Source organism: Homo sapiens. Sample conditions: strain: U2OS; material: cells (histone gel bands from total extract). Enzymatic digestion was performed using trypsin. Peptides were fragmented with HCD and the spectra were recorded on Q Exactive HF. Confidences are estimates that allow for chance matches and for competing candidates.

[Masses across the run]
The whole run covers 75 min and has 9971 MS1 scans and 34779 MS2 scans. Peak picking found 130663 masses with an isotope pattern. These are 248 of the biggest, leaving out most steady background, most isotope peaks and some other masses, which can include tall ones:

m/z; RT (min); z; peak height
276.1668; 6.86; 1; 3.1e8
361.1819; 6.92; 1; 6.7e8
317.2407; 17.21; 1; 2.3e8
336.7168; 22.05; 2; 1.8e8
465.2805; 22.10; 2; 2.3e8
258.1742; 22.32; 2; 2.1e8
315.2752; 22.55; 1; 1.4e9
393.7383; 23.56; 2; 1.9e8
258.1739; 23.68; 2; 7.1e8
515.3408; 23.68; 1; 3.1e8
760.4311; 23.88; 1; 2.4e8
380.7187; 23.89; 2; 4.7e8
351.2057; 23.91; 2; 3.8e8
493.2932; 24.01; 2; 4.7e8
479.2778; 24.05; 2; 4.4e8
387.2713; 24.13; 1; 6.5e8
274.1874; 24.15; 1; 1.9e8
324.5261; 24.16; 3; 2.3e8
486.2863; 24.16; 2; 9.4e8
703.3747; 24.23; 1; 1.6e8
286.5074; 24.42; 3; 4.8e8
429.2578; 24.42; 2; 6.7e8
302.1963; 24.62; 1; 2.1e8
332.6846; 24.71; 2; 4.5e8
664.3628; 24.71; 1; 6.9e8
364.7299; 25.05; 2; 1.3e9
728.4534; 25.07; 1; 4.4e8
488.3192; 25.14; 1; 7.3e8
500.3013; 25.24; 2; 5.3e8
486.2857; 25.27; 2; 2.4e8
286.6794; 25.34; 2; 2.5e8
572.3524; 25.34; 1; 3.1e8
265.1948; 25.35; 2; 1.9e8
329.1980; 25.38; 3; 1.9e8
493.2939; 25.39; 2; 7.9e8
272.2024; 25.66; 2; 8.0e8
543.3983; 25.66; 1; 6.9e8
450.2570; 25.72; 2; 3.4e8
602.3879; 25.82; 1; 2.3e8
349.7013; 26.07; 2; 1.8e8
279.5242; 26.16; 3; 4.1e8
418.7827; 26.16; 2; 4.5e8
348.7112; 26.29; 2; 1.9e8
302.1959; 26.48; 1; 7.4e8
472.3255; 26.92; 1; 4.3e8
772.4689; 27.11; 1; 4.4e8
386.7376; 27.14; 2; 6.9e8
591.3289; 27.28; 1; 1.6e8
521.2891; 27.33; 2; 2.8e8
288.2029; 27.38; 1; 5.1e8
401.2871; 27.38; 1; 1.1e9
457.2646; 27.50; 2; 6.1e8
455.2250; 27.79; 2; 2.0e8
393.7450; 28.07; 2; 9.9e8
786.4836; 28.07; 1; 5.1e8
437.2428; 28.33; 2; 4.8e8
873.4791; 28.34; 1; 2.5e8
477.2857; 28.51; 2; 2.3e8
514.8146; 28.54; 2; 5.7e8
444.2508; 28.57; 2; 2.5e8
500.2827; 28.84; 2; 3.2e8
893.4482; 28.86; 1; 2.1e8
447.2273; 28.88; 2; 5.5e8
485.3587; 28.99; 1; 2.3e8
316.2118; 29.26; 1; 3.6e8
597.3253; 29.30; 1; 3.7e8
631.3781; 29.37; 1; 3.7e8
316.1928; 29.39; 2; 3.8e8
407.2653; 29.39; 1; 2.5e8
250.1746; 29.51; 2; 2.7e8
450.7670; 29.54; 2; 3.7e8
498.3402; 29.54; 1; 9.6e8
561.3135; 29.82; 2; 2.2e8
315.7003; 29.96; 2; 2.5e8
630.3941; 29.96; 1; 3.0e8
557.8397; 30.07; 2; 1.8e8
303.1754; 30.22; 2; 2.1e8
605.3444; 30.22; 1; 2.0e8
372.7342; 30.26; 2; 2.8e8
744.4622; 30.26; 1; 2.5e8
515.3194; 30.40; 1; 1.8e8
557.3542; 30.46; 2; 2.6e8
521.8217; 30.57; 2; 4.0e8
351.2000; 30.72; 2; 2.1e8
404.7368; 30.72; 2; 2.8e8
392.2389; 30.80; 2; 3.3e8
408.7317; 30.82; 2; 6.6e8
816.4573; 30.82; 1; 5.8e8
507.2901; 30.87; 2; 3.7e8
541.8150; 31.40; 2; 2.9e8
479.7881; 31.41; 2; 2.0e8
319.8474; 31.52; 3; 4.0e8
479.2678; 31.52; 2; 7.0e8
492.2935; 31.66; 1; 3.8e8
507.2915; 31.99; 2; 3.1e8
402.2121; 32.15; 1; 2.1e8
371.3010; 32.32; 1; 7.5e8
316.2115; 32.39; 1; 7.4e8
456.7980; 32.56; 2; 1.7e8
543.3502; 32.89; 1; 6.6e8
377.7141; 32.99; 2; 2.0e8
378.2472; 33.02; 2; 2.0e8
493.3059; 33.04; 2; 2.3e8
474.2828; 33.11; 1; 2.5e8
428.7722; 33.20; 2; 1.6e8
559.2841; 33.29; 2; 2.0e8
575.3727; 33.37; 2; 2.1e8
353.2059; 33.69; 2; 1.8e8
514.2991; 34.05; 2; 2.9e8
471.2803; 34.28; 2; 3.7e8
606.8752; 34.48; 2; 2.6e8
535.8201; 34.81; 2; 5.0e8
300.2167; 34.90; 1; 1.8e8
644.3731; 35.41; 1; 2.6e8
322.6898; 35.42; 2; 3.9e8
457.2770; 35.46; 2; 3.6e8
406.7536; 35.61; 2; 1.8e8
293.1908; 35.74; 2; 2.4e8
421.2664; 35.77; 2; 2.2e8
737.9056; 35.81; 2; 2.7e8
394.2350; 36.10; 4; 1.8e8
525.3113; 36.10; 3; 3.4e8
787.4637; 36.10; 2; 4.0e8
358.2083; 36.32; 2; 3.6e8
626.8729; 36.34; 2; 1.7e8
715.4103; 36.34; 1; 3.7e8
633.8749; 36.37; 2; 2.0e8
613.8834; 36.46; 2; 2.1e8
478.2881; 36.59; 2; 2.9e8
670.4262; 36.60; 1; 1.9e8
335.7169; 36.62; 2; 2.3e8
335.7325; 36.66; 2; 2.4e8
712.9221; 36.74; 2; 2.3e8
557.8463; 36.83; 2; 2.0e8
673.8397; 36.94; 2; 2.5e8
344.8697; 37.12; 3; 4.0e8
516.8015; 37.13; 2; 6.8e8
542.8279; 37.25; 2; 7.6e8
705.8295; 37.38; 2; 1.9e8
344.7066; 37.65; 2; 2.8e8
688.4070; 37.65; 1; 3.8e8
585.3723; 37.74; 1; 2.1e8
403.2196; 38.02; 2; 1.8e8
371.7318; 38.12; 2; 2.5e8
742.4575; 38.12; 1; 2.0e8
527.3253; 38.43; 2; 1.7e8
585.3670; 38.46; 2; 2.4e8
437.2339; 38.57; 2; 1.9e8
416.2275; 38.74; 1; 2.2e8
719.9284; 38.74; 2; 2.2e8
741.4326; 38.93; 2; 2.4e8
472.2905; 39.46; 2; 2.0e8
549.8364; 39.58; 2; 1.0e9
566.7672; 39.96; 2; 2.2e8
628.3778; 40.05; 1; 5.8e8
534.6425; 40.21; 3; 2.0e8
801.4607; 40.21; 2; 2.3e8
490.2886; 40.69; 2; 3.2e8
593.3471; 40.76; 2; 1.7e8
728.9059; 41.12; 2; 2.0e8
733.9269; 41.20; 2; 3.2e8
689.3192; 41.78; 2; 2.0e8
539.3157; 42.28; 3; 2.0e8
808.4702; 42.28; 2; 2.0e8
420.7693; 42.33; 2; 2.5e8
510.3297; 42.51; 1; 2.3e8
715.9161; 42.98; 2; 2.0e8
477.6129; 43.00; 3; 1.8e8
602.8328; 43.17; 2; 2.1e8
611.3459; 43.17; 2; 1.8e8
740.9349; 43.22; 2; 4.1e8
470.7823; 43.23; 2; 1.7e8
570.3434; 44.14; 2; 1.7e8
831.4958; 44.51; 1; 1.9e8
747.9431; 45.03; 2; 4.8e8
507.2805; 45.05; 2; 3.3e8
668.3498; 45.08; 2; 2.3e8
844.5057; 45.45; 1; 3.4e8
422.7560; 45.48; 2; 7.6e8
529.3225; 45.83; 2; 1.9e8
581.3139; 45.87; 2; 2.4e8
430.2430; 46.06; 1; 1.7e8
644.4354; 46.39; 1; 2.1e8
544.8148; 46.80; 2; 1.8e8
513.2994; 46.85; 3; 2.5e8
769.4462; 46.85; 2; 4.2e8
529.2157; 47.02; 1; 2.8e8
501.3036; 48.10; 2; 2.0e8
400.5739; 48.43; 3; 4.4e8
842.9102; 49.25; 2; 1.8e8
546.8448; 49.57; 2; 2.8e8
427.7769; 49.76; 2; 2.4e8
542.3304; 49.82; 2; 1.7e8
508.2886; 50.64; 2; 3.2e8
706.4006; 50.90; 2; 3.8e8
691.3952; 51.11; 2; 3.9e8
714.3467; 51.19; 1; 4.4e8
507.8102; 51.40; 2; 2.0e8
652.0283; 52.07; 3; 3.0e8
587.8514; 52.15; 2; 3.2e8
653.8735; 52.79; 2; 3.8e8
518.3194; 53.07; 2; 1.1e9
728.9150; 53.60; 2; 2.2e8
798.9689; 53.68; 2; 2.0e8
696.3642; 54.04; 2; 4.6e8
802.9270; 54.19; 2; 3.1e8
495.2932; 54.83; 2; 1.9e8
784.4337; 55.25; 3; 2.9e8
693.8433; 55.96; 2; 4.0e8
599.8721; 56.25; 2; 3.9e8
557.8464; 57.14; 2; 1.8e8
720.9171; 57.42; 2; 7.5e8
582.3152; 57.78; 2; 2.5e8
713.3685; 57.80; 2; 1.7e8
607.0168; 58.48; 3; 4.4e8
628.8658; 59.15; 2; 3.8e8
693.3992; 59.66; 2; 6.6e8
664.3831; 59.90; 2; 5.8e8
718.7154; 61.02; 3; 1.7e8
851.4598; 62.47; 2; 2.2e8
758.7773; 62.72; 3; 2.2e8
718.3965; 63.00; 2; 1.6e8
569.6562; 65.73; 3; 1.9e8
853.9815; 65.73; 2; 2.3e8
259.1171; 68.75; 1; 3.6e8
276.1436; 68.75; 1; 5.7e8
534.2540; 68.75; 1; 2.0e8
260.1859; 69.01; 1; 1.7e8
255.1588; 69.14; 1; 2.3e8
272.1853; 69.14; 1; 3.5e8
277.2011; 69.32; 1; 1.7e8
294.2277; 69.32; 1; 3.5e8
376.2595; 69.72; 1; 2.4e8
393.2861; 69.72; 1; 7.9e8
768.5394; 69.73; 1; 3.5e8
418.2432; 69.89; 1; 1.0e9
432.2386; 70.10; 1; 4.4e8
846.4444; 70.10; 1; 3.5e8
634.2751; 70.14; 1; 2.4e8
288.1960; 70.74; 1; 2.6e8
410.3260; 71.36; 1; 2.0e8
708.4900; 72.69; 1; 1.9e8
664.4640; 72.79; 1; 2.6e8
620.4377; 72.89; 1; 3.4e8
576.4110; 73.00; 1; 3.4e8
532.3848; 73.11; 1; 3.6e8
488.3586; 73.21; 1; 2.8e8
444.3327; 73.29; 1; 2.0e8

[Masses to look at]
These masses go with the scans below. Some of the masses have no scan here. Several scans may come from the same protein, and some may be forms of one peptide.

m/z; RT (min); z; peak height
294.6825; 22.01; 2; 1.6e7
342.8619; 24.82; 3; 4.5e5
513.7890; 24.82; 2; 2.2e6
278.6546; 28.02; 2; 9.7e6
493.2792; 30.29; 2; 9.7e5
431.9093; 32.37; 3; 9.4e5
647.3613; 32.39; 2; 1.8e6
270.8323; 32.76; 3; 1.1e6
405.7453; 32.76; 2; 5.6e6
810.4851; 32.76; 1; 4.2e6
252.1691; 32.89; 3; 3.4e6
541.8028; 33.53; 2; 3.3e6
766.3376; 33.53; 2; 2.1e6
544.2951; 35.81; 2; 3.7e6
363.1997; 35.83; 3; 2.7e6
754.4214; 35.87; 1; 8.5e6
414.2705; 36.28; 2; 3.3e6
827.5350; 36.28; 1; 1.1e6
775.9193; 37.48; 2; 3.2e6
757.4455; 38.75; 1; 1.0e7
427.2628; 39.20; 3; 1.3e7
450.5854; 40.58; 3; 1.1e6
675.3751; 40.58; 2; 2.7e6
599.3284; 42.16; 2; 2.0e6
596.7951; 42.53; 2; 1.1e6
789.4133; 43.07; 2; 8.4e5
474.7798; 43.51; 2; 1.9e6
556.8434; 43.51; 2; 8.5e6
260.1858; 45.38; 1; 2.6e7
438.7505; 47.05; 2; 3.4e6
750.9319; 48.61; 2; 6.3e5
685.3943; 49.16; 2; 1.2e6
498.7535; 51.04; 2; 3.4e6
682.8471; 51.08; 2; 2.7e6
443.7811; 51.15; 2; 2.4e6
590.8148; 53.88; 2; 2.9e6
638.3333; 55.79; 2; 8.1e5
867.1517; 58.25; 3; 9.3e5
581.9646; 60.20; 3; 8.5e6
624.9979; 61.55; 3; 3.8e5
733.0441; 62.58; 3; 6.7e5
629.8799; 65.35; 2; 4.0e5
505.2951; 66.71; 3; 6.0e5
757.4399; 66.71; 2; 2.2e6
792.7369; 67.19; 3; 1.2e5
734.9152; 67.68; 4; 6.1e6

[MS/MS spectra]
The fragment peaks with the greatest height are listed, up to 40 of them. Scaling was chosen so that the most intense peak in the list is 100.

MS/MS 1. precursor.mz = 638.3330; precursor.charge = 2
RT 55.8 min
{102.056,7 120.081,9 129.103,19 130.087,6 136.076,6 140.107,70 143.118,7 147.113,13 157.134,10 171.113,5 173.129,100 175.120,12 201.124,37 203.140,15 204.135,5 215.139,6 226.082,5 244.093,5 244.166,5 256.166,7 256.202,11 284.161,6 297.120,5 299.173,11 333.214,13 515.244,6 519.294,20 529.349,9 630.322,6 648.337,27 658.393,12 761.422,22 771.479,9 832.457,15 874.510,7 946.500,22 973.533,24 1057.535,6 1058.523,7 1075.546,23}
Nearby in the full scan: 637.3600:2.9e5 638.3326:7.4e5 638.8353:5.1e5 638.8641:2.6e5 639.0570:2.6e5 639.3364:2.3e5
Labelled peaks: a2 = 173.129, b2 = 201.124, y5 = 648.337, y9 = 1075.546, y6 = 761.422, y8 = 946.500, y4 = 519.294, y1-H2O = 129.103, y7 = 832.457, y3 = 333.214, y1 = 147.113, internal-NAI = 299.173, y9-NH3 = 1058.523, immonium E = 102.056, b5 = 515.244, y5-H2O = 630.322, y9-H2O = 1057.535, y1-NH3 = 130.087, internal-EN = 244.093, internal-EN-H2O = 226.082
Peptide: SLENAIEWSVK
Match confidence: confident
From: Protein phosphatase methylesterase 1 (PPME1, Q9Y570)

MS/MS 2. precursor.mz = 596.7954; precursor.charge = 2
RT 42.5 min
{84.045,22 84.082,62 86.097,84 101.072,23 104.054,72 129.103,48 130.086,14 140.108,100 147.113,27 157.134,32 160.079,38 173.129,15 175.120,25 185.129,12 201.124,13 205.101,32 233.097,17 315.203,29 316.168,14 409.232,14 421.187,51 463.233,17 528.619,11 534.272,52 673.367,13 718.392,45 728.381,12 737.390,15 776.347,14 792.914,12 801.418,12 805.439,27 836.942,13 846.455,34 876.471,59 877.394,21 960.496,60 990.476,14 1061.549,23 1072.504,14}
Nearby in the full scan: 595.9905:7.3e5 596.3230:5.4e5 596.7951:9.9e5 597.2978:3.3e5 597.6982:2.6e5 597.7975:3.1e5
Labelled peaks: immonium L/I = 86.097, immonium M = 104.054, y7 = 960.496, y4 = 534.272, y3 = 421.187, y5 = 718.392, y6 = 846.455, a2 = 205.101, immonium Q = 101.072, y8 = 1061.549, immonium Q-NH3 = 84.045, b2 = 233.097
Peptide: MTNQK(prop)IRMD
Match confidence: fairly confident
From: Renin receptor (ATP6AP2, O75787)

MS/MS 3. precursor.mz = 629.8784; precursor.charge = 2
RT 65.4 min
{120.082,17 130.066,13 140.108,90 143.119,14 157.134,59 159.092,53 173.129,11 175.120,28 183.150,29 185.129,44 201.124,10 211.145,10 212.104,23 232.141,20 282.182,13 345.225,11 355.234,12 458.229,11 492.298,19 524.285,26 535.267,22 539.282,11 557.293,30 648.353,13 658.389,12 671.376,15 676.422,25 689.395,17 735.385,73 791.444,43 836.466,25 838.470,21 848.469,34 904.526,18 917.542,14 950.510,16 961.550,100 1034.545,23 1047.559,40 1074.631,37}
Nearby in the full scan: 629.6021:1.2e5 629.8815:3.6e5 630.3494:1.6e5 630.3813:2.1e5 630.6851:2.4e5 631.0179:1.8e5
Labelled peaks: y8 = 961.550, a2 = 157.134, b2 = 185.129, y6 = 791.444, y9 = 1074.631, y1 = 175.120, y5 = 676.422, y2 = 232.141, y4 = 492.298, y7 = 904.526, immonium F = 120.082, b4 = 355.234, y3 = 345.225
Peptide: ALLGLDK(prop)FLGR
Match confidence: fairly confident
From: Rab11 family-interacting protein 1 (RAB11FIP1, Q6WKZ4)

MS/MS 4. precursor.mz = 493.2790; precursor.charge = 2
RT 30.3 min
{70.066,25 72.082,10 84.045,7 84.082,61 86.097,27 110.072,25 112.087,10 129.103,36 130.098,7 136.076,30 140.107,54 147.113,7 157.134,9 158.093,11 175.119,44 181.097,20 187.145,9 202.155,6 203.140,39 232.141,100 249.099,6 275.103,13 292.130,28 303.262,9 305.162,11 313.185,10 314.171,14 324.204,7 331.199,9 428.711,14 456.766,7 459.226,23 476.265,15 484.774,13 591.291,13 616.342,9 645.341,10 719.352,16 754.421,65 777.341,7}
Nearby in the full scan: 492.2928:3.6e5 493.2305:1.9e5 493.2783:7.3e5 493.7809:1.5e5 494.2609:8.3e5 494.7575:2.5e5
Labelled peaks: y2 = 232.141, b6 = 754.421, y1 = 175.119, immonium L/I = 86.097, precursor-NH3²⁺ = 484.774, y1-NH3 = 158.093, immonium R-NH3 = 112.087, y6 = 645.341, a1 = 157.134, b2-NH3 = 324.204
Peptide: K(prop)RLNADGR
Match confidence: doubtful
From: DnaJ homolog subfamily B member 4 (DNAJB4, Q9UDY4), if the peptide is right

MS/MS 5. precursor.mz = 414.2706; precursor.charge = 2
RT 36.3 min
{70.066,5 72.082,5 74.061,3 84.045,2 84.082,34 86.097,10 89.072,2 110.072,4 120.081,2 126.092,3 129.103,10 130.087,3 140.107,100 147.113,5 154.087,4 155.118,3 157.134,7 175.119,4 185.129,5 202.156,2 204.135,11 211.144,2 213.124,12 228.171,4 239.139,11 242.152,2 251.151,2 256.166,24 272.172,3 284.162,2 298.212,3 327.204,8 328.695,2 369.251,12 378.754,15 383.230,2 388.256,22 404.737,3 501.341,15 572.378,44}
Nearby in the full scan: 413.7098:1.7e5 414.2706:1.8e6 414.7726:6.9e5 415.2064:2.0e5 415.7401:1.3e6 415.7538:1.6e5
Labelled peaks: y5 = 572.378, immonium K-NH3 = 84.082, b2 = 256.166, y3 = 388.256, y6²⁺ = 378.754, y4 = 501.341, internal-K(prop)AL = 369.251, b2-NH3 = 239.139, y2 = 204.135, y1-H2O = 129.103, immonium L/I = 86.097, b3 = 327.204, internal-AL-CO = 157.134, y1 = 147.113, internal-AL = 185.129, a2 = 228.171, internal-LK(prop) = 298.212, y1-NH3 = 130.087, internal-K(prop)G = 242.152
Peptide: AK(prop)ALK(prop)GK
Match confidence: fairly confident
From: Heterogeneous nuclear ribonucleoprotein D-like (HNRNPDL, O14979)

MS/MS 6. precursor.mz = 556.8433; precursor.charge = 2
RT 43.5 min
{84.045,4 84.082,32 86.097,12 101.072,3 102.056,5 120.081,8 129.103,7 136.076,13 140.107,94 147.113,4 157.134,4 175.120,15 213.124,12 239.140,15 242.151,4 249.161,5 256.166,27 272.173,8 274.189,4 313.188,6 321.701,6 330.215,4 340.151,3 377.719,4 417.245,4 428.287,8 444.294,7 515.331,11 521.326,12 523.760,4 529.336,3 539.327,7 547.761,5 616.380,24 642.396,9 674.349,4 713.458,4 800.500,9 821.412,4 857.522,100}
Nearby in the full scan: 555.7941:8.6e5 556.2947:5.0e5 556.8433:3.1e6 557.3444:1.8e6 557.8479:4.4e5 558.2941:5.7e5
Labelled peaks: y8 = 857.522, b2 = 256.166, y6 = 616.380, b2-NH3 = 239.140, y1 = 175.120, y9²⁺ = 521.326, immonium L/I = 86.097, y5 = 515.331, y7 = 800.500, y4 = 444.294, b3 = 313.188, y2 = 274.189, internal-K(prop)G = 242.151
Peptide: AK(prop)GK(prop)TAGLVR
Match confidence: fairly confident
From: Inter-alpha-trypsin inhibitor heavy chain H2 (ITIH2, P19823)

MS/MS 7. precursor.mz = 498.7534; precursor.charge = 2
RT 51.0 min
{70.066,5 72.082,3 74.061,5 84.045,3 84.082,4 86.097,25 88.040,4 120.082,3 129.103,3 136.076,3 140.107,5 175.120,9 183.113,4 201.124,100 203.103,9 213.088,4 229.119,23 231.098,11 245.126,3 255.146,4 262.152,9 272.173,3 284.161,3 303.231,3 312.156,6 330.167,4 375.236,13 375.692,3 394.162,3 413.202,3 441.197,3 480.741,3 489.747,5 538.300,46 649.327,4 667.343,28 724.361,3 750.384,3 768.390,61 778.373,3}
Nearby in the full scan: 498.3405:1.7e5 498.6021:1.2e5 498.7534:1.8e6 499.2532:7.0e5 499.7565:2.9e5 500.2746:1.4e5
Labelled peaks: a2 = 201.124, y6 = 768.390, y4 = 538.300, y5 = 667.343, immonium L/I = 86.097, b2 = 229.119, y3 = 375.236, internal-TE = 231.098, internal-TE-CO = 203.103, y2 = 262.152, y1 = 175.120, b3-H2O = 312.156, immonium T = 74.061, precursor-H2O²⁺ = 489.747, b3 = 330.167, a1 = 88.040, internal-TE-H2O = 213.088, y5-H2O = 649.327, y6-H2O²⁺ = 375.692, immonium E-H2O = 84.045, internal-TEY = 394.162, y2-NH3 = 245.126, b4-H2O = 441.197, immonium Y = 136.076, y6-H2O = 750.384
Peptide: DLTEYLSR
Match confidence: confident
From: Heterogeneous nuclear ribonucleoprotein D-like (HNRNPDL, O14979)

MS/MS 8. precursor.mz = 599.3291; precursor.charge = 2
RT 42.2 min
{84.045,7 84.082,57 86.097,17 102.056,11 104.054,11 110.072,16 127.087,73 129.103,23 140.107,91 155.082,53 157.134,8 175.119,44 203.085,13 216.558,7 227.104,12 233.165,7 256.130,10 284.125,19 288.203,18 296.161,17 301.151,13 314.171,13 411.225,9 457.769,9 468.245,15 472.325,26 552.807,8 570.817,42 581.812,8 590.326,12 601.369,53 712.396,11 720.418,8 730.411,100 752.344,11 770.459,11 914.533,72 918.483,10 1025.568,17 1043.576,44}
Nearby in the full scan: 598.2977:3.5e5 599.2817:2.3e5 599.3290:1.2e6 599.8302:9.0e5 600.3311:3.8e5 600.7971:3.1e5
Labelled peaks: y5 = 730.411, a2 = 127.087, y6 = 914.533, b2 = 155.082, y4 = 601.369, y7 = 1043.576, y1 = 175.119, y8²⁺ = 570.817, y3 = 472.325, b3 = 284.125, y2 = 288.203, internal-EK(prop)-H2O = 296.161, immonium L/I = 86.097, y7-H2O = 1025.568, b4 = 468.245, internal-EK(prop) = 314.171, precursor-H2O²⁺ = 590.326, internal-PE = 227.104, immonium E = 102.056, y5-H2O = 712.396, a3 = 256.130, y6²⁺ = 457.769, internal-PEK(prop) = 411.225, immonium E-H2O = 84.045
Peptide: GPEK(prop)EEK(prop)LR
Match confidence: fairly confident
From: Nicotinamide N-methyltransferase (NNMT, P40261)

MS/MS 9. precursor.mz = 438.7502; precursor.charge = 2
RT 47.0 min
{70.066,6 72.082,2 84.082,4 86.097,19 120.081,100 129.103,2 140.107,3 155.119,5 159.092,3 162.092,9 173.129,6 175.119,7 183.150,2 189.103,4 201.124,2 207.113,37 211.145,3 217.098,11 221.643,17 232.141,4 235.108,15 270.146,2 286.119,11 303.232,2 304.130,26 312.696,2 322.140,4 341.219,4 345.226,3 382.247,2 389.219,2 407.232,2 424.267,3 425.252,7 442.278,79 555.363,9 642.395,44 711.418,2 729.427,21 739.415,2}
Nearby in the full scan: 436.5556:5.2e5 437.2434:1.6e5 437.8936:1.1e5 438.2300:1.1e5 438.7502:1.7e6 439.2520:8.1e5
Labelled peaks: immonium F = 120.081, y4 = 442.278, y6 = 642.395, a2 = 207.113, b3-H2O = 304.130, y7 = 729.427, immonium L/I = 86.097, y4²⁺ = 221.643, b2 = 235.108, b2-H2O = 217.098, y5 = 555.363, y4-NH3 = 425.252, y1 = 175.119, internal-SL-CO = 173.129, immonium P = 70.066, b3 = 322.140, y2 = 232.141, internal-LP = 211.145, y3 = 345.226, y4-H2O = 424.267, internal-LP-CO = 183.150, internal-SL = 201.124, y7-H2O = 711.418, y6-H2O²⁺ = 312.696
Peptide: FSSLPLGR
Match confidence: confident
From: Nicotinamide N-methyltransferase (NNMT, P40261)

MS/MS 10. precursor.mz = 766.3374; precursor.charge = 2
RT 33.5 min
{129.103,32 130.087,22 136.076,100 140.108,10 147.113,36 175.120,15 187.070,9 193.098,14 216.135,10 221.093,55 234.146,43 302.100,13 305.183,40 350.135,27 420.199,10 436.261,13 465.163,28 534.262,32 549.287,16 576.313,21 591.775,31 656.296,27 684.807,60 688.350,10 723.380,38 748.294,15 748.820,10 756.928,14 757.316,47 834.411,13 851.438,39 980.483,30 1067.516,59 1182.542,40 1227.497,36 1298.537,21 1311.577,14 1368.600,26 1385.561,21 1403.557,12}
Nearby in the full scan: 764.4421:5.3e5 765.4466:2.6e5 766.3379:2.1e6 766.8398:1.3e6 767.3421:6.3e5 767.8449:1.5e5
Labelled peaks: immonium Y = 136.076, y12²⁺ = 684.807, y9 = 1067.516, b2 = 221.093, y2 = 234.146, y10 = 1182.542, y3 = 305.183, y7 = 851.438, y6 = 723.380, b10 = 1227.497, y1 = 147.113, y1-H2O = 129.103, y9²⁺ = 534.262, y10²⁺ = 591.775, y8 = 980.483, b4 = 465.163, b3 = 350.135, y11²⁺ = 656.296, y12 = 1368.600, y1-NH3 = 130.087, b12 = 1385.561, y5 = 576.313, b11 = 1298.537, a2 = 193.098, y11 = 1311.577, internal-GED = 302.100, y7-NH3 = 834.411, y2-H2O = 216.135, internal-GE = 187.070
Peptide: YGEDSEQFRDASK
Match confidence: confident
From: Renin receptor (ATP6AP2, O75787)

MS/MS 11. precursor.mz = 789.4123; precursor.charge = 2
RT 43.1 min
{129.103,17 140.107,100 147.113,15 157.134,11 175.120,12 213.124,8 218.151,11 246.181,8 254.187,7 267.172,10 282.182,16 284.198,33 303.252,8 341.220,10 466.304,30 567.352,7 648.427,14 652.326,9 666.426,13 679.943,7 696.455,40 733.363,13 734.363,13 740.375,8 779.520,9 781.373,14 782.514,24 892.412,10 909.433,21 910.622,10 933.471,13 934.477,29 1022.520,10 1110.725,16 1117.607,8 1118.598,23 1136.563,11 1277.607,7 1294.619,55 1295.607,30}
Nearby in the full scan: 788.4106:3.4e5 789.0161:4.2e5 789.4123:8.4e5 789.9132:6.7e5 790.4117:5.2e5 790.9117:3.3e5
Labelled peaks: y11 = 1294.619, b2 = 284.198, y7 = 909.433, y1-H2O = 129.103, y1 = 147.113, y6 = 781.373, y9 = 1136.563, y7-NH3 = 892.412, y8 = 1022.520, b2-NH3 = 267.172, b3 = 341.220, y5 = 652.326, y2 = 246.181, y11-NH3 = 1277.607
Peptide: VK(prop)GTNIQENEYVK
Match confidence: fairly confident
From: Protein pelota homolog (PELO, Q9BRX2)

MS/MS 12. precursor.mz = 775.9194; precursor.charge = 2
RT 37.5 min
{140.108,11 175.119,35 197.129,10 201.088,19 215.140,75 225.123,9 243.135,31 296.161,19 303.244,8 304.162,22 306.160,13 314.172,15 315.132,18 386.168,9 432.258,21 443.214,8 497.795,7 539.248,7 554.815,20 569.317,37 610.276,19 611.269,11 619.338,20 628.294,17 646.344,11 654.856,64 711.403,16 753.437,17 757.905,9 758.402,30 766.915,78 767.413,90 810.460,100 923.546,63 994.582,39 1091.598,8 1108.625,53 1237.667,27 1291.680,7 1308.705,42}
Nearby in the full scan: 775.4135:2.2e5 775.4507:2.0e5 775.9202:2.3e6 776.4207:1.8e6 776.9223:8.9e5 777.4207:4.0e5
Labelled peaks: y6 = 810.460, precursor-NH3²⁺ = 767.413, precursor-H2O²⁺ = 766.915, a2 = 215.140, y11²⁺ = 654.856, y7 = 923.546, y9 = 1108.625, y11 = 1308.705, y8 = 994.582, y4 = 569.317, y1 = 175.119, b2 = 243.135, y10 = 1237.667, y2 = 304.162, y3 = 432.258, y10²⁺ = 619.338, y9²⁺ = 554.815, internal-AE = 201.088, b3-H2O = 296.161, internal-AEN = 315.132, y5 = 753.437, b6 = 628.294, y12²⁺ = 711.403, b3 = 314.172, y11-NH3²⁺ = 646.344, b6-NH3 = 611.269, internal-AENA = 386.168, b2-H2O = 225.123, y9-NH3 = 1091.598, b4 = 443.214, y8²⁺ = 497.795, y11-NH3 = 1291.680, b5-H2O = 539.248
Peptide: EIAENALGK(prop)HKER
Match confidence: fairly confident
From: Heterogeneous nuclear ribonucleoprotein H3 (HNRNPH3, P31942)

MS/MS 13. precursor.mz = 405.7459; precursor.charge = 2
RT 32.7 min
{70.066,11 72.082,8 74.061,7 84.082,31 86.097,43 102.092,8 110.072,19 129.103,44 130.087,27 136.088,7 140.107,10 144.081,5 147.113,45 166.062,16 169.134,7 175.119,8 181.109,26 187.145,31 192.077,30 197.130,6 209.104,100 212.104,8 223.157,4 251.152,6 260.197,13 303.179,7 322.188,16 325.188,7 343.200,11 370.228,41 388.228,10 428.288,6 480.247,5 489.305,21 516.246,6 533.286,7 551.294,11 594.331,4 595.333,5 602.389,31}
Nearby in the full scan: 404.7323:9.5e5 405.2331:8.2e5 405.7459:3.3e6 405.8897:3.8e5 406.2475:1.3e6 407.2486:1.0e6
Labelled peaks: b2 = 209.104, y1 = 147.113, y1-H2O = 129.103, immonium L/I = 86.097, y7²⁺ = 370.228, immonium K-NH3 = 84.082, y6 = 602.389, y1-NH3 = 130.087, a2 = 181.109, y5 = 489.305, immonium H = 110.072, b3 = 322.188, y2 = 260.197, internal-LGTA = 343.200, b6 = 551.294, immonium T = 74.061, b6-H2O = 533.286, internal-HL = 251.152, internal-HL-CO = 223.157
Peptide: AHLGTALK
Match confidence: confident
From: Small ribosomal subunit protein uS12 (RPS23, P62266)

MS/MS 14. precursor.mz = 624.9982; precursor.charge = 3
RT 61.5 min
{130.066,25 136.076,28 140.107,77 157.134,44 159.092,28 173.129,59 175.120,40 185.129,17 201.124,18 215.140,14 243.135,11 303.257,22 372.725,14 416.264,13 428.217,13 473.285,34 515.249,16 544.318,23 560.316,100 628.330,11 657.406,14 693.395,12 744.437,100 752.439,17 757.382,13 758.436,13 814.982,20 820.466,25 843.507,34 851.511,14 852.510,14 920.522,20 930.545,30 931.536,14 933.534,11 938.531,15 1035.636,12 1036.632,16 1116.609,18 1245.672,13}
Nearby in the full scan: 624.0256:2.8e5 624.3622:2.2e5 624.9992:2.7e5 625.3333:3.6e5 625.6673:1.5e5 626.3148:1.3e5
Compared with scan 1, this peptide measures about 597.32 Da heavier. The peaks in common include scan 1's b2 and b5. Shifted by that mass: that scan's y1 to 744.437 (y6 here), y3 to 930.545 (y8 here), y4 to 1116.609 (y9 here), y5 to 1245.672 (y10 here).
Labelled peaks: y5 = 560.316, y6 = 744.437, a2 = 173.129, internal-AI-CO = 157.134, y1 = 175.120, y7 = 843.507, y4 = 473.285, y8 = 930.545, immonium W = 159.092, b2 = 201.124, y9 = 1116.609, internal-AI = 185.129, b5 = 515.249, y6²⁺ = 372.725, internal-LE-CO = 215.140, internal-LENA = 428.217, b7 = 757.382, y3 = 416.264, y10 = 1245.672, internal-LE = 243.135, b6 = 628.330
Peptide: SLENAIEWSVK(prop)SGQIR
Match confidence: fairly confident
From: Protein phosphatase methylesterase 1 (PPME1, Q9Y570)

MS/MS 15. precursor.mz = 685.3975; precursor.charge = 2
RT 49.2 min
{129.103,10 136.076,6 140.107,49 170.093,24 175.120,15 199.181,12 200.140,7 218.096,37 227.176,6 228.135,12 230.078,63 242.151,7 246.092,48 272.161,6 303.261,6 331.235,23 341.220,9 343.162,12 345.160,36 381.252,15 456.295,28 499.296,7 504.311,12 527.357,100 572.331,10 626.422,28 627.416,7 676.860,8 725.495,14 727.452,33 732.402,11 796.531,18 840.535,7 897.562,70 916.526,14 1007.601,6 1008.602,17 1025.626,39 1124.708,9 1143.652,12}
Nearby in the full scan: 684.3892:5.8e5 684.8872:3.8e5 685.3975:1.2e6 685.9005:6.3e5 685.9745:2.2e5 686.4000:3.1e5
Labelled peaks: y4 = 527.357, b2 = 246.092, a2 = 218.096, b3 = 345.160, y5 = 626.422, y2 = 331.235, y7 = 796.531, y9-NH3 = 1008.602, internal-PVK(prop) = 381.252, y6 = 725.495, internal-VQ = 228.135, y1-H2O = 129.103, y10 = 1124.708, internal-VQ-CO = 200.140, internal-TAV = 272.161
Peptide: NMVQTAVVPVK(prop)K
Match confidence: fairly confident
From: Nuclear inhibitor of protein phosphatase 1 (PPP1R8, Q12972)

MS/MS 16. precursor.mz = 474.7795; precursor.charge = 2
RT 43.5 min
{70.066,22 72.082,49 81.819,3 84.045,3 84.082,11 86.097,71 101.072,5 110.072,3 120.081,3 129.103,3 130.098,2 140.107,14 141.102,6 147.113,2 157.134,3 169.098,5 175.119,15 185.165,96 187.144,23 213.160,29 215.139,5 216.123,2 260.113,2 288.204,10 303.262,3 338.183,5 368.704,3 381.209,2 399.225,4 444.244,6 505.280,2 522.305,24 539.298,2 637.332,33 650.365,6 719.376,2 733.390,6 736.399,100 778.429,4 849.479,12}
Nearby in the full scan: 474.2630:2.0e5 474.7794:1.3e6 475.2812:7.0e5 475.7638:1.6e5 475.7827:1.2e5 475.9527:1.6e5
Labelled peaks: y5 = 736.399, a2 = 185.165, immonium L/I = 86.097, immonium V = 72.082, y4 = 637.332, b2 = 213.160, y3 = 522.305, y1 = 175.119, y6 = 849.479, y2 = 338.183, internal-VDK(prop) = 399.225, y5²⁺ = 368.704, y3-NH3 = 505.280, y5-NH3 = 719.376
Peptide: VIVDK(prop)YR
Match confidence: fairly confident
From: 2',3'-cyclic-nucleotide 3'-phosphodiesterase (CNP, P09543)

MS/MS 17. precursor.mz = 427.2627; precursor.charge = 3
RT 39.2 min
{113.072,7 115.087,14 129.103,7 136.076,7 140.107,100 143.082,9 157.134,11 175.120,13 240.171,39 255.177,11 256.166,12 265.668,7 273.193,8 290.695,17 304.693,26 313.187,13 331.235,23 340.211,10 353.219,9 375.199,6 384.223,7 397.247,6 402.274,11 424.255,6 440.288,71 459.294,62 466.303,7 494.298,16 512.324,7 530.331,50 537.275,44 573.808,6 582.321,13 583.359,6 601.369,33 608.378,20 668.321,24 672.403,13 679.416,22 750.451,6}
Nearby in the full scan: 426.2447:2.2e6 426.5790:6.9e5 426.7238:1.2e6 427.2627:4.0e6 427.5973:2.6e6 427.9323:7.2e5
Labelled peaks: b4 = 440.288, y4 = 601.369, b7 = 679.416, b6 = 608.378, b5-NH3 = 494.298, y1 = 175.120, y5 = 672.403, internal-APAI = 353.219, internal-PAIK(prop) = 466.303, y4-H2O = 583.359
Peptide: LNLVAPAIK(prop)ER
Match confidence: doubtful
Could also be: AALGPVVGARRGR, doubtful
From: Acidic amino acid decarboxylase GADL1 (GADL1, Q6ZQY3), if the peptide is right

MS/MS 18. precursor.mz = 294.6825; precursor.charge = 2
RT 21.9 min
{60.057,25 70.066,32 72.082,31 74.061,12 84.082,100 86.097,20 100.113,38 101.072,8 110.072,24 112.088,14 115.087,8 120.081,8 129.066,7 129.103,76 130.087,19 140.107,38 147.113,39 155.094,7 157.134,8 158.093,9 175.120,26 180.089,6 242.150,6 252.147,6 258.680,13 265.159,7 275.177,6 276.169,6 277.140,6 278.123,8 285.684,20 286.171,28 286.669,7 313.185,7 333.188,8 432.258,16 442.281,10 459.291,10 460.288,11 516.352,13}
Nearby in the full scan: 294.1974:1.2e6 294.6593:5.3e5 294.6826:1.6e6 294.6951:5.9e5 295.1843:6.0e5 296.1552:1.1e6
Labelled peaks: -
Peptide: no confident match

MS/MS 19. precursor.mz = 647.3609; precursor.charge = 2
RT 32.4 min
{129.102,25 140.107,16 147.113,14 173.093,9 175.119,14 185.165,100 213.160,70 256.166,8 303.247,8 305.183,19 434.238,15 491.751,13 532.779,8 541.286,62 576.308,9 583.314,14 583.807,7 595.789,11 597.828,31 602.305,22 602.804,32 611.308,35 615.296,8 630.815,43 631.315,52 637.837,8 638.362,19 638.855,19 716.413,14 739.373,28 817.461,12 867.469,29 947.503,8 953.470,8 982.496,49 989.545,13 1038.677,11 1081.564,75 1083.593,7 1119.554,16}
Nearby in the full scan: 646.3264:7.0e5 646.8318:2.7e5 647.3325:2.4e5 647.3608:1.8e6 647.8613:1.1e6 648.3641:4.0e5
Compared with scan 16, the neutral mass is about 345.16 Da heavier. The peaks in common include scan 16's b2. Moved by the same mass, divided by the ion's charge: that scan's y3 to 867.469 (y7 here), y4 to 982.496 (y8 here), y5 to 1081.564 (y9 here), y5²⁺ to 541.286 (y9²⁺ here).
Labelled peaks: a2 = 185.165, y9 = 1081.564, b2 = 213.160, y9²⁺ = 541.286, y8 = 982.496, y10²⁺ = 597.828, y7 = 867.469, y6 = 739.373, y1-H2O = 129.102, precursor-H2O²⁺ = 638.362, y3 = 305.183, y7²⁺ = 434.238, y1 = 147.113, y8²⁺ = 491.751, b8 = 989.545, y5 = 576.308
Peptide: VIVDKYRDGTK
Match confidence: confident
From: 2',3'-cyclic-nucleotide 3'-phosphodiesterase (CNP, P09543)

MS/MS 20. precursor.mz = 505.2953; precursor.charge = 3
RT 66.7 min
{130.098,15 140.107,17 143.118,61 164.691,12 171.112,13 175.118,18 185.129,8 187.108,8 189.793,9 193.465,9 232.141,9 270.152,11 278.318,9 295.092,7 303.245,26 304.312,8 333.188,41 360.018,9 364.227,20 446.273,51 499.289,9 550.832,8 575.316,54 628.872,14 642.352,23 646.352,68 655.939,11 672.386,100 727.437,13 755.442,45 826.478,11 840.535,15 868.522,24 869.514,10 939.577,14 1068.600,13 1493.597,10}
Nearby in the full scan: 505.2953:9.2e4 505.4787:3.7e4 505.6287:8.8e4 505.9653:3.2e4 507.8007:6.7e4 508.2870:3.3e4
Labelled peaks: y12²⁺ = 672.386, y6 = 646.352, a2 = 143.118, y5 = 575.316, y4 = 446.273, b7 = 755.442, y3 = 333.188, b8 = 868.522, b6 = 642.352, y1 = 175.118, a8 = 840.535, b9 = 939.577, y11²⁺ = 628.872, b2 = 171.112, b10 = 1068.600, y2 = 232.141, precursor-H2O³⁺ = 499.289, internal-SV = 187.108, internal-LA = 185.129
Peptide: GLSVREILAELTGR
Match confidence: confident
From: Pyruvate dehydrogenase E1 component subunit alpha, somatic form, mitochondrial (PDHA1, P08559)

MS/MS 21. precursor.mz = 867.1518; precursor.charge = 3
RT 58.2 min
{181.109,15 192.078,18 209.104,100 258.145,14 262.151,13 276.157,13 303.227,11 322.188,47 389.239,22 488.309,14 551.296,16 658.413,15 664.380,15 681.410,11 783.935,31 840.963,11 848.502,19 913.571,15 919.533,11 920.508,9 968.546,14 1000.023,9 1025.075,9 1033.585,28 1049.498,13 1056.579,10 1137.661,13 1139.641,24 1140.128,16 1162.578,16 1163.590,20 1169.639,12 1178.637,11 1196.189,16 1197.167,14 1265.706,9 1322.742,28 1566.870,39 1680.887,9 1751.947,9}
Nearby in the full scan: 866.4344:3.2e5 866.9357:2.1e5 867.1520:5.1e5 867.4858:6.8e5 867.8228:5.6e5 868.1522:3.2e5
Compared with scan 13, this peptide measures about 1788.96 Da heavier. Shared peaks include that scan's b2, b3 and b6.
Labelled peaks: b2 = 209.104, b3 = 322.188, y15 = 1566.870, y15²⁺ = 783.935, y13 = 1322.742, b10 = 1033.585, y22²⁺ = 1139.641, y3 = 389.239, b8 = 848.502, b6 = 551.296, y23²⁺ = 1196.189, b7 = 664.380, a2 = 181.109, y6 = 658.413, y8 = 913.571, y2-H2O = 258.145, y18²⁺ = 968.546, y4 = 488.309, y2 = 276.157, y10 = 1137.661, b9 = 919.533, y16²⁺ = 840.963, b21²⁺ = 1056.579, b20²⁺ = 1000.023, y16 = 1680.887, y19²⁺ = 1025.075, y17 = 1751.947, y12 = 1265.706
Peptide: AHLGTALK(prop)ANPFGGASHAK(prop)GIVLEK
Match confidence: fairly confident
From: Small ribosomal subunit protein uS12 (RPS23, P62266)

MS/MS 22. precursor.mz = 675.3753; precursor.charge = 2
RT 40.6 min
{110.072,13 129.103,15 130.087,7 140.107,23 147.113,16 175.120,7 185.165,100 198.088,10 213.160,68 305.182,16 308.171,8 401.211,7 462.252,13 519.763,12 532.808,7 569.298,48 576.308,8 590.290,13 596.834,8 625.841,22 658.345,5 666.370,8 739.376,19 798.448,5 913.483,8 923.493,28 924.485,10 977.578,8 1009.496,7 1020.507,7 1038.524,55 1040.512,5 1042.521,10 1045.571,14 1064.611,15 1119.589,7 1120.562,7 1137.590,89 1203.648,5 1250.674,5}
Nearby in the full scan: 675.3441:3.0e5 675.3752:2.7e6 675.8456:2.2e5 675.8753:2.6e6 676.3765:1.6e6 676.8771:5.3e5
Relative to scan 19, the neutral mass is about 56.03 Da heavier. Recurring here: that scan's b2, y1, y3, y5 and y6. Moved by the same mass, divided by the ion's charge: scan 19's b8 to 1045.571, y7 to 923.493, y7²⁺ to 462.252, y8 to 1038.524, y8²⁺ to 519.763.
Labelled peaks: a2 = 185.165, y9 = 1137.590, b2 = 213.160, y8 = 1038.524, y9²⁺ = 569.298, y7 = 923.493, y10²⁺ = 625.841, y6 = 739.376, y1 = 147.113, y3 = 305.182, y1-H2O = 129.103, b8 = 1045.571, y7²⁺ = 462.252, y8²⁺ = 519.763, precursor-H2O²⁺ = 666.370, y5 = 576.308, y1-NH3 = 130.087, y9-NH3 = 1120.562, y9-H2O = 1119.589, y8-H2O = 1020.507, b10 = 1203.648, y10 = 1250.674
Peptide: VIVDK(prop)YRDGTK
Match confidence: fairly confident
From: 2',3'-cyclic-nucleotide 3'-phosphodiesterase (CNP, P09543)

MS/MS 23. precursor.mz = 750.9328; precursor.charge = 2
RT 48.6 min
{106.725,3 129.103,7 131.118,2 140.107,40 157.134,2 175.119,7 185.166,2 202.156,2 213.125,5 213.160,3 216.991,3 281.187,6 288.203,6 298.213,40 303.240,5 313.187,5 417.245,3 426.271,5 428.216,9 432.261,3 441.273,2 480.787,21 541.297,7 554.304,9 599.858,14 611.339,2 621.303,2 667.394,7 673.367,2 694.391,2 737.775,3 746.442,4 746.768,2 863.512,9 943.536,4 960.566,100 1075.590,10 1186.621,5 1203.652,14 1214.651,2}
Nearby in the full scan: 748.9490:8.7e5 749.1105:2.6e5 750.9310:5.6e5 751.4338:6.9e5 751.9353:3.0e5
Labelled peaks: y8 = 960.566, b2 = 298.213, y8²⁺ = 480.787, y10 = 1203.652, y9 = 1075.590, internal-K(prop)QD = 428.216, y7 = 863.512, y4 = 554.304, y1 = 175.119, b4 = 541.297, y5 = 667.394, b2-NH3 = 281.187, y2 = 288.203, internal-K(prop)Q = 313.187, b3 = 426.271, y10-NH3 = 1186.621, y8-NH3 = 943.536, y7²⁺ = 432.261, y3 = 417.245, internal-VI = 213.160, y11²⁺ = 694.391, internal-PPVIHE = 673.367, internal-VI-CO = 185.166
Peptide: LK(prop)QDPPVIHELR
Match confidence: fairly confident
From: DnaJ homolog subfamily B member 4 (DNAJB4, Q9UDY4)

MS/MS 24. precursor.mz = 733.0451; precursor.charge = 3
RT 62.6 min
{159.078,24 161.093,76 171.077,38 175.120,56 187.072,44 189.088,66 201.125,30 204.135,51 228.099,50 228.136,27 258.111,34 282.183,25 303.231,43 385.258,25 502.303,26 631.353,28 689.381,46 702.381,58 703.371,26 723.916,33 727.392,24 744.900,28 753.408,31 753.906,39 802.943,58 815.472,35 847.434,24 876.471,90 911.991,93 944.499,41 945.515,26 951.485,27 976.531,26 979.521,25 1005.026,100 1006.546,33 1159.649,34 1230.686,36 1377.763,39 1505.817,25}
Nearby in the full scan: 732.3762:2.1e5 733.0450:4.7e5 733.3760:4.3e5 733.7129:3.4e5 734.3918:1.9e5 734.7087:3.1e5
Labelled peaks: y19²⁺ = 1005.026, y17²⁺ = 911.991, y16²⁺ = 876.471, a2 = 161.093, b2 = 189.088, y7 = 702.381, y15²⁺ = 802.943, y2 = 204.135, b3-H2O = 228.099, y13²⁺ = 689.381, internal-GE = 187.072, y9 = 944.499, y13 = 1377.763, y14²⁺+i = 753.906, b2-H2O = 171.077, y12 = 1230.686, y8 = 815.472, internal-GEA = 258.111, y11 = 1159.649, y14²⁺ = 753.408, y6 = 631.353, y14-NH3²⁺ = 744.900, internal-VQ = 228.136, y18²⁺ = 976.531, y5 = 502.303, y14 = 1505.817, internal-TG = 159.078
Peptide: STGEAFVQFASKEIAENALGK
Match confidence: confident
From: Heterogeneous nuclear ribonucleoprotein H3 (HNRNPH3, P31942)

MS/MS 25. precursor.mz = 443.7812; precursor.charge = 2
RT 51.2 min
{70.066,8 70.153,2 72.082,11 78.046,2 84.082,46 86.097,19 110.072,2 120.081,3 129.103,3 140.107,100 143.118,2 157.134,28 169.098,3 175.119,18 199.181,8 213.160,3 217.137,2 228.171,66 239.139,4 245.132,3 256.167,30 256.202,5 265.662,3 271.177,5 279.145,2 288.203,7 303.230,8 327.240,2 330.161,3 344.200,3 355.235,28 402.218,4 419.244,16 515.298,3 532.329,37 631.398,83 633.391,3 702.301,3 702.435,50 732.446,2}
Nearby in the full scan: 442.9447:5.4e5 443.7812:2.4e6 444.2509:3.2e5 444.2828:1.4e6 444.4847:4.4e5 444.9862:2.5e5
Labelled peaks: y5 = 631.398, a2 = 228.171, y6 = 702.435, y4 = 532.329, b2 = 256.167, b3 = 355.235, a1 = 157.134, immonium L/I = 86.097, y1 = 175.119, y3 = 419.244, immonium V = 72.082, y2 = 288.203, y2-NH3 = 271.177, y3-NH3 = 402.218, b2-NH3 = 239.139, internal-VL = 213.160, y4-NH3 = 515.298, internal-VLM = 344.200, internal-LM = 245.132, a3 = 327.240, internal-LM-CO = 217.137
Peptide: K(prop)AVLMIR
Match confidence: leaning
Could also be: (prop)-KAVLMIR, doubtful
From: Catenin alpha-1 (CTNNA1, P35221) (or a close relative)

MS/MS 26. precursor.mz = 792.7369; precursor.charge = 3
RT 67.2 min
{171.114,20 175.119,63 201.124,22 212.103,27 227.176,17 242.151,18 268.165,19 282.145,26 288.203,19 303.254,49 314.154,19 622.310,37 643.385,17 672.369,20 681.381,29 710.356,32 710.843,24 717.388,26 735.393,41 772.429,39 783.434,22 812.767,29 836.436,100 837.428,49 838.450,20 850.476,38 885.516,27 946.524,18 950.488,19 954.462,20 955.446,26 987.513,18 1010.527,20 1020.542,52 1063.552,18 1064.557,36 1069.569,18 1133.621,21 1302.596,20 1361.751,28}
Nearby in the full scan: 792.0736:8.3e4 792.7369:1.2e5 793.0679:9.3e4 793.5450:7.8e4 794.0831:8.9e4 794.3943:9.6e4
Labelled peaks: y8 = 836.436, y9 = 1020.542, y7 = 735.393, y6 = 622.310, y12²⁺ = 681.381, y12 = 1361.751, y7-H2O = 717.388, y10 = 1133.621, y12-H2O²⁺ = 672.369, b3-H2O = 314.154
Peptide: MSLFYAEATPMLK(prop)TLSDATTK via the M+1 peak
Match confidence: tentative
From: CYFIP-related Rac1 interactor B (CYRIB, Q9NUQ9), if the peptide is right

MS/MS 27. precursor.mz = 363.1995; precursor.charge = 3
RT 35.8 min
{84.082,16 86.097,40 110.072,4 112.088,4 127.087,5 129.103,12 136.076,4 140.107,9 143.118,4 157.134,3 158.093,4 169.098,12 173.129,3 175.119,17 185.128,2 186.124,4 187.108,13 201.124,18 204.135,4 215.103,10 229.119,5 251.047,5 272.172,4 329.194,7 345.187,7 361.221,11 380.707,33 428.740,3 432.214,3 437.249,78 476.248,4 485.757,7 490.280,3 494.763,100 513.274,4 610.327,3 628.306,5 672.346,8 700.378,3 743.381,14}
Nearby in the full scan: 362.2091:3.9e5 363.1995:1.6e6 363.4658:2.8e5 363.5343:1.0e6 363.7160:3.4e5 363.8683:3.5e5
Labelled peaks: y9²⁺ = 494.763, y8²⁺ = 437.249, immonium L/I = 86.097, y7²⁺ = 380.707, internal-DI-CO = 201.124, y1 = 175.119, y7-NH3 = 743.381, a2 = 187.108, y3 = 361.221, b2 = 215.103, y6-NH3 = 672.346, y9-H2O²⁺ = 485.757, y6²⁺ = 345.187, internal-DI = 229.119, y4 = 476.248, y1-NH3 = 158.093, immonium R-NH3 = 112.088, internal-IA-CO = 157.134, y8-NH3²⁺ = 428.740, internal-IA = 185.128
Peptide: VDIAGRDVSR
Match confidence: confident
From: Beta-centractin (ACTR1B, P42025)

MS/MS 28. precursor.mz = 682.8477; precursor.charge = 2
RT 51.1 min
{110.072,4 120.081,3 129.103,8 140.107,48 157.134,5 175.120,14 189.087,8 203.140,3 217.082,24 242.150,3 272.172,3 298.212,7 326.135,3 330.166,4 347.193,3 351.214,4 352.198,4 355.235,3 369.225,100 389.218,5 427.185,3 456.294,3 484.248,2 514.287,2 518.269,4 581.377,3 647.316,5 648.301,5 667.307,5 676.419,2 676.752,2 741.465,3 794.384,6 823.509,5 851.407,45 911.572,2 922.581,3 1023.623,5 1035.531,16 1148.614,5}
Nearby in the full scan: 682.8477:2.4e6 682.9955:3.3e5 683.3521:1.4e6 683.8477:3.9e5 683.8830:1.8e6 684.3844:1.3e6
Labelled peaks: y3 = 369.225, y7 = 851.407, b2 = 217.082, y8 = 1035.531, y1 = 175.120, a2 = 189.087, internal-IK(prop) = 298.212, y6 = 794.384, y5 = 647.316, y9 = 1148.614, internal-K(prop)GF = 389.218, b3 = 330.166, y3-H2O = 351.214, y8²⁺ = 518.269, y3-NH3 = 352.198, internal-K(prop)G = 242.150, y2 = 272.172, internal-IK(prop)G = 355.235, immonium F = 120.081, b4 = 514.287, y4 = 484.248
Peptide: SEIK(prop)GFYDPPR
Match confidence: fairly confident
From: Heterogeneous nuclear ribonucleoprotein H3 (HNRNPH3, P31942)

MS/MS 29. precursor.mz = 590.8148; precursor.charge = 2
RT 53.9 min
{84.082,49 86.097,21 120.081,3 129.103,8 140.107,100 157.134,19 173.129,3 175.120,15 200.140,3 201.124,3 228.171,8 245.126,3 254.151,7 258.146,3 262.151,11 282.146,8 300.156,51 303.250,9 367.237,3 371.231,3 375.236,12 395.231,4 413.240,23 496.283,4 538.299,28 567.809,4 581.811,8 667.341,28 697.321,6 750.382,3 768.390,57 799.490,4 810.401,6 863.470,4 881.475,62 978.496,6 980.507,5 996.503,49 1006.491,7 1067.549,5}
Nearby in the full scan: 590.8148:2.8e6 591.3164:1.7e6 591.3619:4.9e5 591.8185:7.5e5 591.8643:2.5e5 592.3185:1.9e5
Compared with scan 7, the neutral mass is about 184.12 Da heavier. The peaks in common include scan 7's y1, y2, y3, y4, y5 and y6. Moved by the same mass: scan 7's b2 to 413.240 (b3 here).
Labelled peaks: y7 = 881.475, y6 = 768.390, b2 = 300.156, y8 = 996.503, y5 = 667.341, y4 = 538.299, b3 = 413.240, immonium L/I = 86.097, a1 = 157.134, y1 = 175.120, y3 = 375.236, y2 = 262.151, b2-H2O = 282.146, precursor-H2O²⁺ = 581.811, y8-H2O = 978.496, y7-H2O = 863.470, b4-H2O = 496.283, b3-H2O = 395.231, y2-NH3 = 245.126, internal-LS = 201.124, y6-H2O = 750.382, internal-LS-CO = 173.129
Peptide: K(prop)DLTEYLSR
Match confidence: fairly confident
From: Heterogeneous nuclear ribonucleoprotein D-like (HNRNPDL, O14979)

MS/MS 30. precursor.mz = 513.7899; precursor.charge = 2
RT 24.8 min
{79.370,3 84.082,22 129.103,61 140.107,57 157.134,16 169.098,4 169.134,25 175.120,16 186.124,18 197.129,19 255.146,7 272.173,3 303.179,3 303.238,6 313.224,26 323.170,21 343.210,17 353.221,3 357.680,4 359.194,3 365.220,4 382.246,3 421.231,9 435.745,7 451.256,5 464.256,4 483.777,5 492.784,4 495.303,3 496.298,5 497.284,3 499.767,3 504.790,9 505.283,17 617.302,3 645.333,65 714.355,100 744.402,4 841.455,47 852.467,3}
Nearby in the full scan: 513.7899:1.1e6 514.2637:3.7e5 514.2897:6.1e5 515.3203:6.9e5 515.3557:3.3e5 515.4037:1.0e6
Labelled peaks: y6 = 645.333, y8 = 841.455, immonium K-NH3 = 84.082, y6²⁺ = 323.170, b2 = 186.124, y1 = 175.120, y8²⁺ = 421.231, b2-NH3 = 169.098, b4-NH3 = 365.220, y7 = 744.402, b4 = 382.246, b9 = 852.467
Peptide: GKPVPTQGSR
Match confidence: fairly confident
From: 2',3'-cyclic-nucleotide 3'-phosphodiesterase (CNP, P09543)

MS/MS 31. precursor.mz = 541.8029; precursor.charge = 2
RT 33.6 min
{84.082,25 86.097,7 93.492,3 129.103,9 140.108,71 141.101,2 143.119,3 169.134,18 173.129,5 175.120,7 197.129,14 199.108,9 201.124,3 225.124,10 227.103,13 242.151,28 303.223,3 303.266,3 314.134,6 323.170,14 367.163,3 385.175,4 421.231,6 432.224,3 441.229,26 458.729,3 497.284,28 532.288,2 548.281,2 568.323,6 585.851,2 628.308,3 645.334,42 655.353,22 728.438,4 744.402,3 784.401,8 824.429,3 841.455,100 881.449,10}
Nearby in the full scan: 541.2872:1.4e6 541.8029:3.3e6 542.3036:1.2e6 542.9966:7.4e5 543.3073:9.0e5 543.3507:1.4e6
Compared with scan 30, the neutral mass is about 56.03 Da heavier. Shared peaks include scan 30's y1, y6, y6²⁺, y7, y8 and y8²⁺. Shifted by that mass: that scan's b2 to 242.151.
Labelled peaks: y8 = 841.455, y6 = 645.334, b2 = 242.151, internal-PV-CO = 169.134, y6²⁺ = 323.170, internal-PV = 197.129, b2-NH3 = 225.124, internal-PT = 199.108, y1 = 175.120, y8²⁺ = 421.231, y6-NH3 = 628.308, y8-NH3 = 824.429, y7 = 744.402, y5 = 548.281
Peptide: GK(prop)PVPTQGSR
Match confidence: fairly confident
From: 2',3'-cyclic-nucleotide 3'-phosphodiesterase (CNP, P09543)

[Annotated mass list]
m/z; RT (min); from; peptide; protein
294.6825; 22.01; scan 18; unknown; -
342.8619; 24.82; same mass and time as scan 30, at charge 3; GKPVPTQGSR; CNP
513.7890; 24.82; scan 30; GKPVPTQGSR; CNP
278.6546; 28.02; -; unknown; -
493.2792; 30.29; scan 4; K(prop)RLNADGR (only a guess); DNAJB4, if the peptide is right
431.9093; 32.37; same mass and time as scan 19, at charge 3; VIVDKYRDGTK; CNP
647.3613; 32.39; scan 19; VIVDKYRDGTK; CNP
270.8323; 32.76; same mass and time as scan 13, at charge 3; AHLGTALK; RPS23
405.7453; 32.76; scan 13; AHLGTALK; RPS23
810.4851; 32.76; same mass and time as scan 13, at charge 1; AHLGTALK; RPS23
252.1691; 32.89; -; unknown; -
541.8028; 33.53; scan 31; GK(prop)PVPTQGSR; CNP
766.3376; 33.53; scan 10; YGEDSEQFRDASK; ATP6AP2
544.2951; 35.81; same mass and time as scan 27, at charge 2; VDIAGRDVSR; ACTR1B
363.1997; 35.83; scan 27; VDIAGRDVSR; ACTR1B
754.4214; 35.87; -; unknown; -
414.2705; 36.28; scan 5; AK(prop)ALK(prop)GK; HNRNPDL
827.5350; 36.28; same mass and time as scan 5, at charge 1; AK(prop)ALK(prop)GK; HNRNPDL
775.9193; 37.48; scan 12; EIAENALGK(prop)HKER; HNRNPH3
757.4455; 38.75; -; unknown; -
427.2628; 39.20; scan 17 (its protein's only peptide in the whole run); LNLVAPAIK(prop)ER (only a guess); GADL1, if the peptide is right (rests on one peptide)
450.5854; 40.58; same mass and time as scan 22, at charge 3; VIVDK(prop)YRDGTK; CNP
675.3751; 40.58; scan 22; VIVDK(prop)YRDGTK; CNP
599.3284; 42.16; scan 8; GPEK(prop)EEK(prop)LR; NNMT
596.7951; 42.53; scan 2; MTNQK(prop)IRMD; ATP6AP2
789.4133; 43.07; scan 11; VK(prop)GTNIQENEYVK; PELO
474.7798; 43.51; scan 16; VIVDK(prop)YR; CNP
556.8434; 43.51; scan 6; AK(prop)GK(prop)TAGLVR; ITIH2
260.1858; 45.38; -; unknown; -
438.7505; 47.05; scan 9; FSSLPLGR; NNMT
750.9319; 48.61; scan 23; LK(prop)QDPPVIHELR; DNAJB4
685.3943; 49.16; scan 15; NMVQTAVVPVK(prop)K; PPP1R8
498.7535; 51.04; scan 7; DLTEYLSR; HNRNPDL
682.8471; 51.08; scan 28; SEIK(prop)GFYDPPR; HNRNPH3
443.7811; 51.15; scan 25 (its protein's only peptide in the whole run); K(prop)AVLMIR (site uncertain); CTNNA1 (or a close relative) (rests on one peptide)
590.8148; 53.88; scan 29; K(prop)DLTEYLSR; HNRNPDL
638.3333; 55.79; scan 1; SLENAIEWSVK; PPME1
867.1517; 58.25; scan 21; AHLGTALK(prop)ANPFGGASHAK(prop)GIVLEK; RPS23
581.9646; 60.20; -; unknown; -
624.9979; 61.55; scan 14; SLENAIEWSVK(prop)SGQIR; PPME1
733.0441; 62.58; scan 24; STGEAFVQFASKEIAENALGK; HNRNPH3
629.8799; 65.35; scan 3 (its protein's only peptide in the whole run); ALLGLDK(prop)FLGR; RAB11FIP1 (rests on one peptide)
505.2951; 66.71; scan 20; GLSVREILAELTGR; PDHA1
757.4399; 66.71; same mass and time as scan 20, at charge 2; GLSVREILAELTGR; PDHA1
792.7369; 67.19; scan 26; MSLFYAEATPMLK(prop)TLSDATTK via the M+1 peak (only a guess); CYRIB, if the peptide is right
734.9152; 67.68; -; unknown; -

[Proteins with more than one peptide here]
- Scans 1 and 14: 2 peptides of Protein phosphatase methylesterase 1 (PPME1, Q9Y570). These scans cover residues 207-222 of its 386 residues.
- Scans 2 and 10: 2 peptides of Renin receptor (ATP6AP2, O75787). These scans cover residues 226-238 and 342-350 of its 350 residues.
- Scans 5, 7 and 29: 3 peptides of Heterogeneous nuclear ribonucleoprotein D-like (HNRNPDL, O14979). These scans cover residues 162-170 and 223-229 of its 420 residues.
- Scans 8 and 9: 2 peptides of Nicotinamide N-methyltransferase (NNMT, P40261). These scans cover residues 124-132 and 211-218 of its 264 residues.
- Scans 12, 24 and 28: 3 peptides of Heterogeneous nuclear ribonucleoprotein H3 (HNRNPH3, P31942). These scans cover residues 56-80 and 94-104 of its 346 residues.
- Scans 13 and 21: 2 peptides of Small ribosomal subunit protein uS12 (RPS23, P62266). These scans cover residues 30-54 of its 143 residues.
- Scans 16, 19, 22, 30 and 31: 3 peptides of 2',3'-cyclic-nucleotide 3'-phosphodiesterase (CNP, P09543). These scans cover residues 69-79 and 401-410 of its 421 residues.